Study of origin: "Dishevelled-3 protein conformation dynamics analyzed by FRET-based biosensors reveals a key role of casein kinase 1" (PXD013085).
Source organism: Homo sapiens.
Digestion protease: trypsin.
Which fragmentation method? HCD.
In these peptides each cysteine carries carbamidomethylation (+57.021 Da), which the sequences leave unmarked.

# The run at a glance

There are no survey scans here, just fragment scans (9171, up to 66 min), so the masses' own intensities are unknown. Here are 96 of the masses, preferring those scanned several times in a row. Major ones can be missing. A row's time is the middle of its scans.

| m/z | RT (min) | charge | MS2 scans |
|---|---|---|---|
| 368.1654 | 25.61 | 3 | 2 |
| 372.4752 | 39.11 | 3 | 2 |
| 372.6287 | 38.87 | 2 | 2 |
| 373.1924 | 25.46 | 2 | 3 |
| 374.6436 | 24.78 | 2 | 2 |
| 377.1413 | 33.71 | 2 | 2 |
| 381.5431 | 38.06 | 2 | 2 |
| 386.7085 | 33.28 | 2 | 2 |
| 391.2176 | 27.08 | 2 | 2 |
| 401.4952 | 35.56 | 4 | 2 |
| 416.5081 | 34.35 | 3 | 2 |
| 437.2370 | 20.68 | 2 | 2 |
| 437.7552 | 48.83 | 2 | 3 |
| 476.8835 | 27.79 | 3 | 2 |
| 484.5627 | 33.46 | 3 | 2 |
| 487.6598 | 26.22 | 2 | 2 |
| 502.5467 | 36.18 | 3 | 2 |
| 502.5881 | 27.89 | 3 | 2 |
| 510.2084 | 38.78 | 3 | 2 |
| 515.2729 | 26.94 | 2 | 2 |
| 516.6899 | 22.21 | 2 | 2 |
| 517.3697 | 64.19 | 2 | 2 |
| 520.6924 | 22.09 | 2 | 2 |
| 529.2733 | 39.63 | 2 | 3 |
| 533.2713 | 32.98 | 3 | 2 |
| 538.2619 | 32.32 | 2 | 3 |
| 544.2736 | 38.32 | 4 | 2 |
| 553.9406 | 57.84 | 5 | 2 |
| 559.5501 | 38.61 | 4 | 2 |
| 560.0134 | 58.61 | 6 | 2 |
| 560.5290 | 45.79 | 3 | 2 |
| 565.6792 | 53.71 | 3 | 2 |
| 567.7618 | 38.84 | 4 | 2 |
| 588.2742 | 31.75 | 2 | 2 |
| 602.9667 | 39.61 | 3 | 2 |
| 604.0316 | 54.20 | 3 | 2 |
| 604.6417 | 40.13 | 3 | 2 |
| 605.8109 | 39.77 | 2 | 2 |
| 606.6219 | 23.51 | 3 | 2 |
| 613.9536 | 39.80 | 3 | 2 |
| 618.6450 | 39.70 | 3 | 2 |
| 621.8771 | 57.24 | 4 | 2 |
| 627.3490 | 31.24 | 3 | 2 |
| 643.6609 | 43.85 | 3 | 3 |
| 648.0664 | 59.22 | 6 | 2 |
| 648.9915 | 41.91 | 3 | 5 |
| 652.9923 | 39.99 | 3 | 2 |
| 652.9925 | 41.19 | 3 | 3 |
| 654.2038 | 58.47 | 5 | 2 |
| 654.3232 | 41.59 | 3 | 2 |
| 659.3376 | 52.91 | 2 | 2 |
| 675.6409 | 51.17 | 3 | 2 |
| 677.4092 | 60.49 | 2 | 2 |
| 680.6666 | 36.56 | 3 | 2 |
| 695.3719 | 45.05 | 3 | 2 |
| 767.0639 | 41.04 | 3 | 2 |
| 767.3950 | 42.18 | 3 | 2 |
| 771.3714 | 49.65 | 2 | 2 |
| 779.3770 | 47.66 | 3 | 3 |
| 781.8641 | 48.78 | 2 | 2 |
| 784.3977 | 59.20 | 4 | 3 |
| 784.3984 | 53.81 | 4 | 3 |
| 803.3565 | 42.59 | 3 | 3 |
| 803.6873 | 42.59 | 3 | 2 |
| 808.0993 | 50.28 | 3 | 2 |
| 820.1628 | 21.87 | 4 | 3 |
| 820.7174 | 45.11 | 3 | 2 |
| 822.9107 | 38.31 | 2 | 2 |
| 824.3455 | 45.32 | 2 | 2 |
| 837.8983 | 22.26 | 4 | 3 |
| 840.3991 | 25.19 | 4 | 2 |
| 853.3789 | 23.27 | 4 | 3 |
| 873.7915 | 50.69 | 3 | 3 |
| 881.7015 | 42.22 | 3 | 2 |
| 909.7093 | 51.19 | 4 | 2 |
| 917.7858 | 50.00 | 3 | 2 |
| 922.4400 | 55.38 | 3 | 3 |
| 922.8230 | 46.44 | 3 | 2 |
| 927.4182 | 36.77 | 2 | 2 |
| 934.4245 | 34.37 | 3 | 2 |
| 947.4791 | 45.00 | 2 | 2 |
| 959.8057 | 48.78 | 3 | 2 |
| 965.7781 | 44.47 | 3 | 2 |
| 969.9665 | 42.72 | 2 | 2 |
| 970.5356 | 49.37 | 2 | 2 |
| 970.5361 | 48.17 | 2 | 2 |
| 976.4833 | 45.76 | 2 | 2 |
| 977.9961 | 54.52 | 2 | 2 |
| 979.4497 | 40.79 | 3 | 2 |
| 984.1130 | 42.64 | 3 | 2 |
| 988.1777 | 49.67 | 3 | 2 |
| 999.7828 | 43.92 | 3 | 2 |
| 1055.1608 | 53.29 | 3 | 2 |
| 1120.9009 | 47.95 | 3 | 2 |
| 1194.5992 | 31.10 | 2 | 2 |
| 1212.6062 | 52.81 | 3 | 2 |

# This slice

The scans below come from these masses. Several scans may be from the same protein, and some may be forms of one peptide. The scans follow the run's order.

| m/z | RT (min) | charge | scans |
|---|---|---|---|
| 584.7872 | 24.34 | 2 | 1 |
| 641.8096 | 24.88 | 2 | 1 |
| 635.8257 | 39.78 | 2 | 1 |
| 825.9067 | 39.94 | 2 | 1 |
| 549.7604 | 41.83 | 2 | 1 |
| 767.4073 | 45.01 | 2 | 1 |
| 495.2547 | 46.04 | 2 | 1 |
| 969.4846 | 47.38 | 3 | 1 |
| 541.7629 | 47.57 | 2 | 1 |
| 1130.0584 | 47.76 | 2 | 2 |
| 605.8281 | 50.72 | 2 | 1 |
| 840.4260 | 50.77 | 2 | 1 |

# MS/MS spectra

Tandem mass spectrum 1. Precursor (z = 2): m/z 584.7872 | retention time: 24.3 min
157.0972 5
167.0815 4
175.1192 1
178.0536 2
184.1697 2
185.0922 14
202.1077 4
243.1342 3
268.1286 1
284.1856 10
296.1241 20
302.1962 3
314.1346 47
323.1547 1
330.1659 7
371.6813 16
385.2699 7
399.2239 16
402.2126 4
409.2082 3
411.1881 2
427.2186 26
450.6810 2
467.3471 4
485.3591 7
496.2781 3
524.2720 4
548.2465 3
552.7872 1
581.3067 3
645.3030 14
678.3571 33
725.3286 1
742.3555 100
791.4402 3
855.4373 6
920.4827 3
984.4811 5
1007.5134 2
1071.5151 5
What each peak is: 175.12 is y1 +R, 548.25 is y4 +PM(+15.99)E, 645.30 is y5 +P, 323.15 is y5++, 742.36 is y6 +P, 371.68 is y6++, 855.44 is y7 +L, 984.48 is y8 +E, 1071.52 is y9 +S, 185.09 is b2 +PS, 314.13 is b3 +E, 427.22 is b4 +L, 524.27 is b5 +P, 581.31 is y5-CH4SO, 678.36 is y6-CH4SO, 725.33 is y6-NH3, 791.44 is y7-CH4SO, 920.48 is y8-CH4SO, 1007.51 is y9-CH4SO, 167.08 is b2-H2O, 296.12 is b3-H2O, 409.21 is b4-H2O, 157.10 is a2, 399.22 is a4, 496.28 is a5, 552.79 is precursor-CH4SO++, 243.13 is internal EL, 330.17 is internal SEL
Ranking:
1. PSELPPPM(+15.99)ER (98%)

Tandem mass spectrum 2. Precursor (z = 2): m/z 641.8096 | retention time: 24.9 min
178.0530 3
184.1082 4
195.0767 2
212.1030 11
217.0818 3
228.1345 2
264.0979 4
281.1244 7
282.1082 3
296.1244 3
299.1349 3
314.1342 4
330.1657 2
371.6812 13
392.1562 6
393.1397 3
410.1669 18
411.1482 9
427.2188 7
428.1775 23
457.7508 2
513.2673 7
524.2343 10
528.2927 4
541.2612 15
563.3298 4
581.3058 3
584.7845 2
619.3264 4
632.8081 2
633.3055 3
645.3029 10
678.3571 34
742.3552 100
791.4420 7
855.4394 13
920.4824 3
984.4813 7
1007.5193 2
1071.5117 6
Against scan 1, this peptide measures about 114.04 Da heavier. Recurring here: that scan's y5, y6, y6++, y7, y8 and y9. Moved by the same mass: scan 1's b2 to 299.13 (b3 here), b3 to 428.18 (b4 here), b4 to 541.26 (b5 here).
What each peak is: 645.30 is y5, 742.36 is y6 +P, 371.68 is y6++, 855.44 is y7 +L, 984.48 is y8 +E, 1071.51 is y9 +S, 584.78 is y10++ +P, 212.10 is b2 +NP, 299.13 is b3 +S, 428.18 is b4 +E, 541.26 is b5 +L, 581.31 is y5-CH4SO, 678.36 is y6-CH4SO, 791.44 is y7-CH4SO, 920.48 is y8-CH4SO, 1007.52 is y9-CH4SO, 195.08 is b2-NH3, 281.12 is b3-H2O, 282.11 is b3-NH3, 410.17 is b4-H2O, 411.15 is b4-NH3, 524.23 is b5-NH3, 184.11 is a2, 513.27 is a5, 632.81 is precursor-H2O++, 217.08 is internal SE, 296.12 is internal PSE-H2O, 314.13 is internal PSE, 330.17 is internal SEL, 427.22 is internal PSEL, 633.31 is precursor-H2O++ 13C
Ranking:
1. NPSELPPPM(+15.99)ER (95%)

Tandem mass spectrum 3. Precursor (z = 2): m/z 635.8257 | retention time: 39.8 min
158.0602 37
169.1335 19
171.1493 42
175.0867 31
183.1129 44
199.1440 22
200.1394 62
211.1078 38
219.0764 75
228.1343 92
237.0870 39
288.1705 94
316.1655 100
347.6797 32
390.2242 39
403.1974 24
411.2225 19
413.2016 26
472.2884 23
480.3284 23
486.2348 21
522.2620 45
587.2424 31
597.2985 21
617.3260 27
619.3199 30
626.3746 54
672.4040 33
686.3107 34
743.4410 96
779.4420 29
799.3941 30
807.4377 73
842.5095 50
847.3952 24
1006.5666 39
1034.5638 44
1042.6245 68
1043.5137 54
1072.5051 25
What each peak is: 587.24 is y6, 686.31 is y7 +V, 799.39 is y8 +L, 1072.51 is y10 +SW, 199.14 is b2 +VV, 171.15 is a2
Ranking:
1. VVSWLVSAEGSH (85%)
2. other (15%)

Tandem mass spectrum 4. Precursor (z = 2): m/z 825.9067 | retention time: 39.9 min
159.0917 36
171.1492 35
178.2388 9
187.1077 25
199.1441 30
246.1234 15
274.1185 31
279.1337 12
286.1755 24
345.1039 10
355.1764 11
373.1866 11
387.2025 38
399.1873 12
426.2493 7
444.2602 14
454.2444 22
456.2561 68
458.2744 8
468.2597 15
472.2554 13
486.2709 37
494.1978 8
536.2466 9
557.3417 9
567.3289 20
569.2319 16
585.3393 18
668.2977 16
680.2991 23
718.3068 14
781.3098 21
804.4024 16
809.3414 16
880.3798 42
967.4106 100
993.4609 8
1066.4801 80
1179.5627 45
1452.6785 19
Relative to scan 3, this peptide measures about 380.16 Da heavier. Recurring here: that scan's b2. Moved by the same mass: that scan's y6 to 967.41 (y10 here), y7 to 1066.48 (y11 here), y8 to 1179.56 (y12 here), y10 to 1452.68 (y14 here).
What each peak is: 187.11 is y2 +PA, 399.19 is y4 +PD, 536.25 is y5 +H, 680.30 is y7 +GS, 809.34 is y8 +E, 880.38 is y9 +A, 967.41 is y10 +S, 1066.48 is y11 +V, 1179.56 is y12 +L, 1452.68 is y14 +SW, 199.14 is b2 +VV, 286.18 is b3 +S, 472.26 is b4 +W, 585.34 is b5 +L, 454.24 is b4-H2O, 567.33 is b5-H2O, 171.15 is a2, 444.26 is a4, 557.34 is a5, 246.12 is internal SW-CO, 274.12 is internal SW, 355.18 is internal VSW-H2O, 373.19 is internal VSW, 387.20 is internal SWL, 486.27 is internal VSWL, 159.09 is imm(W)
Ranking:
1. VVSWLVSAEGSHPDPA (99%)

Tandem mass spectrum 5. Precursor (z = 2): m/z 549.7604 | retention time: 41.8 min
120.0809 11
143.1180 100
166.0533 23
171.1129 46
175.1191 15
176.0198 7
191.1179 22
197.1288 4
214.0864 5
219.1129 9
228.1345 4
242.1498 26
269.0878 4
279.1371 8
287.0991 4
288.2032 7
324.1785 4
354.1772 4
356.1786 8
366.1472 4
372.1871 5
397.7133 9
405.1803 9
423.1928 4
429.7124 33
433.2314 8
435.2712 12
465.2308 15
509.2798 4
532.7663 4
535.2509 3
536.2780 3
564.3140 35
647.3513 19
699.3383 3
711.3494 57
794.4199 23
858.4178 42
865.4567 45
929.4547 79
What each peak is: 166.05 is y1 +M(+15.99), 279.14 is y2 +I, 423.19 is y4 +GS, 536.28 is y5 +I, 699.34 is y6 +Y, 287.10 is b4, 405.18 is y4-H2O, 794.42 is y7-H2O, 269.09 is b4-H2O
Ranking:
1. GDGGIYIGSIM(+15.99) (90%)

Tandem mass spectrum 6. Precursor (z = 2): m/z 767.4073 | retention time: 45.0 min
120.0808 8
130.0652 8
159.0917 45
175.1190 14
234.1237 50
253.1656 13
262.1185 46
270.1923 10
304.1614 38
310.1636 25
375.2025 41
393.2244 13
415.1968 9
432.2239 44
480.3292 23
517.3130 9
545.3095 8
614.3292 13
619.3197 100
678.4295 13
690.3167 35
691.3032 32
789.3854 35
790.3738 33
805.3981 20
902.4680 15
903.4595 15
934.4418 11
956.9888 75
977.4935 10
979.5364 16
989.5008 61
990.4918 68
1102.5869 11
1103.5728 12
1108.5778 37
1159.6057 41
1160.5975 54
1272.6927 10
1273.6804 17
What each peak is: 175.12 is y1 +R, 304.16 is y2 +E, 690.32 is y6, 789.39 is y7 +V, 902.47 is y8 +I, 989.50 is y9 +S, 1102.59 is y10 +I, 1159.61 is y11 +G, 1272.69 is y12 +L, 262.12 is b2 +NF, 375.20 is b3 +L, 432.22 is b4 +G, 545.31 is b5 +I, 415.20 is b4-NH3, 614.33 is b6-H2O, 234.12 is a2, 517.31 is a5, 120.08 is imm(F)
Ranking:
1. NFLGISIVGQSNER (99%)

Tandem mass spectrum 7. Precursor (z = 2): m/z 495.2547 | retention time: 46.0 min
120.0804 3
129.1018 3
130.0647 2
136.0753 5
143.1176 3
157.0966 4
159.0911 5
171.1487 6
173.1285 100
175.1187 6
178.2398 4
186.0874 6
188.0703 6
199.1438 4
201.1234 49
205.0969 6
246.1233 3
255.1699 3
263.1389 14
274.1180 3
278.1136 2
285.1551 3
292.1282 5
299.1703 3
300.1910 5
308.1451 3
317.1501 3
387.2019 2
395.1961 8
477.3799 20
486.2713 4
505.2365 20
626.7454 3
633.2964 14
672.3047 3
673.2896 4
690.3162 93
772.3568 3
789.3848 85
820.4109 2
Against scan 6, this peptide measures about 544.31 Da lighter. Shared peaks include that scan's y1, y6 and y7.
What each peak is: 175.12 is y1 +R, 505.24 is y4 +SNE, 633.30 is y5 +Q, 317.15 is y5++, 690.32 is y6 +G, 789.38 is y7 +V, 395.20 is y7++, 201.12 is b2 +SI, 300.19 is b3 +V, 308.15 is y5-H2O++, 672.30 is y6-H2O, 673.29 is y6-NH3, 772.36 is y7-NH3, 173.13 is a2, 129.10 is internal VG-CO, 157.10 is internal VG, 186.09 is internal GQ, 285.16 is internal VGQ
Ranking:
1. SIVGQSNER (99%)

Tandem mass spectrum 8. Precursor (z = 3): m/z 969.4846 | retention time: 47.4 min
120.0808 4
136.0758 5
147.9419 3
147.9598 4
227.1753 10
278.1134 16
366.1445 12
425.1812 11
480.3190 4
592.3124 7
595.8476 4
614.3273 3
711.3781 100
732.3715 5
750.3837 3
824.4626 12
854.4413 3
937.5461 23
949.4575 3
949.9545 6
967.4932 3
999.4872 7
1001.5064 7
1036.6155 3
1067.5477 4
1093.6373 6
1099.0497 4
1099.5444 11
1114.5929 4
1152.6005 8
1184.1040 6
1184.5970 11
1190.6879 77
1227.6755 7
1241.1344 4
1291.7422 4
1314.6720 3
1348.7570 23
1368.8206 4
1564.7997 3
What each peak is: 949.95 is y18++, 999.49 is y19++ +V, 1099.54 is y21++ +SI, 1184.60 is y23++ +GI, 1241.13 is y24++ +L, 1314.67 is y25++ +F, 278.11 is b2 +YN, 425.18 is b3 +F, 1067.55 is y21-CH4SO++, 1152.60 is y23-CH4SO++, 120.08 is imm(F), 136.08 is imm(Y)
Ranking:
1. YNFLGISIVGQSN(+0.98)ERGDGGIYIGSIM(+15.99)K via the M+1 peak (50%)
2. YNFLGISIVGQ(+0.98)SNERGDGGIYIGSIM(+15.99)K via the M+1 peak (10%)
3. other (40%)

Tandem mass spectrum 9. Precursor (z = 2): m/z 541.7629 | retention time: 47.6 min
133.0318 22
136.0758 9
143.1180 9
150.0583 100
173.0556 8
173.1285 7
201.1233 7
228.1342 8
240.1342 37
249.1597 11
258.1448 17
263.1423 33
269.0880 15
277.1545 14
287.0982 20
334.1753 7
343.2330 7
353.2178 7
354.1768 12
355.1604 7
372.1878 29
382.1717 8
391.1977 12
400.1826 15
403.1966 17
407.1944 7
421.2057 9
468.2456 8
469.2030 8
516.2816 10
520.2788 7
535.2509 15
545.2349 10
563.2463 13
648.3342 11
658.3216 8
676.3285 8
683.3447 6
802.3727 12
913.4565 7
Compared with scan 5, this peptide measures about 16.00 Da lighter. The peaks in common include scan 5's b4. Moved by the same mass: scan 5's y1 to 150.06, y2 to 263.14, y4 to 407.19, y5 to 520.28, y6 to 683.34.
What each peak is: 150.06 is y1 +M, 263.14 is y2 +I, 407.19 is y4 +GS, 520.28 is y5 +I, 683.34 is y6 +Y, 173.06 is b2 +GD, 287.10 is b4 +GG, 400.18 is b5 +I, 563.25 is b6 +Y, 676.33 is b7 +I, 269.09 is b4-H2O, 382.17 is b5-H2O, 545.23 is b6-H2O, 658.32 is b7-H2O, 802.37 is b9-H2O, 372.19 is a5, 535.25 is a6, 648.33 is a7, 173.13 is internal SI-CO, 201.12 is internal SI, 228.13 is internal GGI, 240.13 is internal IGS-H2O, 249.16 is internal IY-CO, 258.14 is internal IGS, 277.15 is internal IY, 334.18 is internal GIY, 391.20 is internal GGIY, 421.21 is internal YIGS, 136.08 is imm(Y)
Ranking:
1. GDGGIYIGSIM (99%)

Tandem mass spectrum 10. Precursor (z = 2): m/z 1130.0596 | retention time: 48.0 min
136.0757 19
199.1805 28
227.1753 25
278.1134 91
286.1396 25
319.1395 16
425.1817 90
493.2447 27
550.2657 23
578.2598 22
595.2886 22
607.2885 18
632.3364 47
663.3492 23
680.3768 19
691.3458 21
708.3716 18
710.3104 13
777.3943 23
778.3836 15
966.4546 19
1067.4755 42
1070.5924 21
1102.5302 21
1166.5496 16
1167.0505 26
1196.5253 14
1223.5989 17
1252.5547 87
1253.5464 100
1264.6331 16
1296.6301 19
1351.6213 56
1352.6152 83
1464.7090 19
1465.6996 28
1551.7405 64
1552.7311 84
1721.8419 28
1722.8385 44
What each peak is: 1067.48 is y10, 1252.55 is y12 +GQ, 1351.62 is y13 +V, 1464.71 is y14 +I, 1551.74 is y15 +S, 1721.84 is y17 +GI, 278.11 is b2 +YN, 425.18 is b3 +F, 595.29 is b5 +LG, 708.37 is b6 +I, 578.26 is b5-NH3, 691.35 is b6-NH3, 777.39 is b7-H2O, 778.38 is b7-NH3, 680.38 is a6, 136.08 is imm(Y), 1352.62 is y13 13C, 1552.73 is y15 13C, 1722.84 is y17 13C
Ranking:
1. YNFLGISIVGQSNERGDGGIY (90%)

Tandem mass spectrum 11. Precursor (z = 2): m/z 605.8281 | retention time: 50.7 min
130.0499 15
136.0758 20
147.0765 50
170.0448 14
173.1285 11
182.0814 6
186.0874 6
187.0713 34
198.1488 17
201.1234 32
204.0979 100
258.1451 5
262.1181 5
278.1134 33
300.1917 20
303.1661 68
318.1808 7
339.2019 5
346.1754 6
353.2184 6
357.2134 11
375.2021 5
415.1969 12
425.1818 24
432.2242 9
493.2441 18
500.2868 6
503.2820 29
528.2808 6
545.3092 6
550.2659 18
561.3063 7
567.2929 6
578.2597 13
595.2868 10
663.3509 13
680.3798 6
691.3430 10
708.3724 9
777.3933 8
Relative to scan 10, the neutral mass is about 1048.46 Da lighter. The peaks in common include scan 10's b2, b3, b5 and b6. Moved by the same mass: that scan's y12 to 204.10 (y2 here), y13 to 303.17 (y3 here), y15 to 503.28 (y5 here).
What each peak is: 147.08 is y1 +Q, 204.10 is y2 +G, 303.17 is y3 +V, 503.28 is y5 +SI, 278.11 is b2 +YN, 425.18 is b3 +F, 595.29 is b5 +LG, 708.37 is b6 +I, 130.05 is y1-NH3, 186.09 is y2-H2O, 187.07 is y2-NH3, 578.26 is b5-NH3, 691.34 is b6-NH3, 777.39 is b7-H2O, 567.29 is a5, 680.38 is a6, 173.13 is internal IS-CO, 201.12 is internal IS, 258.15 is internal GIS, 262.12 is internal NF, 300.19 is internal SIV, 318.18 is internal FLG, 357.21 is internal SIVG, 375.20 is internal NFL, 432.22 is internal NFLG, 136.08 is imm(Y)
Ranking:
1. YNFLGISIVGQ (99%)

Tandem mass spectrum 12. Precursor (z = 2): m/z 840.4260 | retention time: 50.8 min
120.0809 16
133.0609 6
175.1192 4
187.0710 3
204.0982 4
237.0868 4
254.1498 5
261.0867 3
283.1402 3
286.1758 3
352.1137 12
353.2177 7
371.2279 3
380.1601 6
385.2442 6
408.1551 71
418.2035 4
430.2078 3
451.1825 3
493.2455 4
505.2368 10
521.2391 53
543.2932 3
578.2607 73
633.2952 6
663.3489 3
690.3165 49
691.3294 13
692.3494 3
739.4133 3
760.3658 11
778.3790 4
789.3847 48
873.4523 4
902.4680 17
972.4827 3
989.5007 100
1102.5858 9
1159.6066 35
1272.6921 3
Against scan 6, the neutral mass is about 146.04 Da heavier. Shared peaks include that scan's y1, y6, y7, y8, y9, y10, y11 and y12. Moved by the same mass: scan 6's b2 to 408.16 (b3 here), b3 to 521.24 (b4 here), b4 to 578.26 (b5 here).
What each peak is: 175.12 is y1 +R, 418.20 is y3 +NE, 505.24 is y4 +S, 633.30 is y5 +Q, 690.32 is y6 +G, 789.38 is y7 +V, 902.47 is y8 +I, 989.50 is y9 +S, 1102.59 is y10 +I, 1159.61 is y11 +G, 1272.69 is y12 +L, 261.09 is b2 +YN(-17.03), 408.16 is b3 +F, 521.24 is b4 +L, 578.26 is b5 +G, 778.38 is b7 +IS, 972.48 is y9-NH3, 760.37 is b7-H2O, 873.45 is b8-H2O, 380.16 is a3, 493.25 is a4, 371.23 is internal LGIS, 120.08 is imm(F)
Ranking:
1. YN(-17.03)FLGISIVGQSNER (70%)
2. other (30%)

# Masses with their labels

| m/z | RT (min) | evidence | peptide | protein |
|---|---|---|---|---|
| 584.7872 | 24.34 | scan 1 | PSELPPPM(+15.99)ER | DVL3 |
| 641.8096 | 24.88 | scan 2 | NPSELPPPM(+15.99)ER | DVL3 |
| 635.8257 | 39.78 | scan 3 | VVSWLVSAEGSH | DVL3 |
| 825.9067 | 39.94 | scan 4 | VVSWLVSAEGSHPDPA | DVL3 |
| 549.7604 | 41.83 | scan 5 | GDGGIYIGSIM(+15.99) | DVL3 (or a close relative) |
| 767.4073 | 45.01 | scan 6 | NFLGISIVGQSNER | DVL3 (or a close relative) |
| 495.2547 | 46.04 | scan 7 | SIVGQSNER | DVL3 (or a close relative) |
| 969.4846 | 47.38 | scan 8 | YNFLGISIVGQSN(+0.98)ERGDGGIYIGSIM(+15.99)K via the M+1 peak (only a guess) | DVL3 (or a close relative), if the peptide is right |
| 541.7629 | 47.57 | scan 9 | GDGGIYIGSIM | DVL3 (or a close relative) |
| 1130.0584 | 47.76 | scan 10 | YNFLGISIVGQSNERGDGGIY | DVL3 (or a close relative) |
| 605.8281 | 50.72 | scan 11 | YNFLGISIVGQ | DVL3 (or a close relative) |
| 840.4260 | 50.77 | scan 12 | YN(-17.03)FLGISIVGQSNER (uncertain) | DVL3 (or a close relative), if the peptide is right |

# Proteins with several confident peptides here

- Scans 1, 2, 3, 4, 5, 6, 7, 9, 10 and 11: 9 peptides of Segment polarity protein dishevelled homolog DVL-3 (DVL3, Q92997). These scans cover residues 74-89, 95-105 and 257-282 of its 716 residues. 5 of the peptides could also come from a close relative. Scans 8 and 12 may belong here too.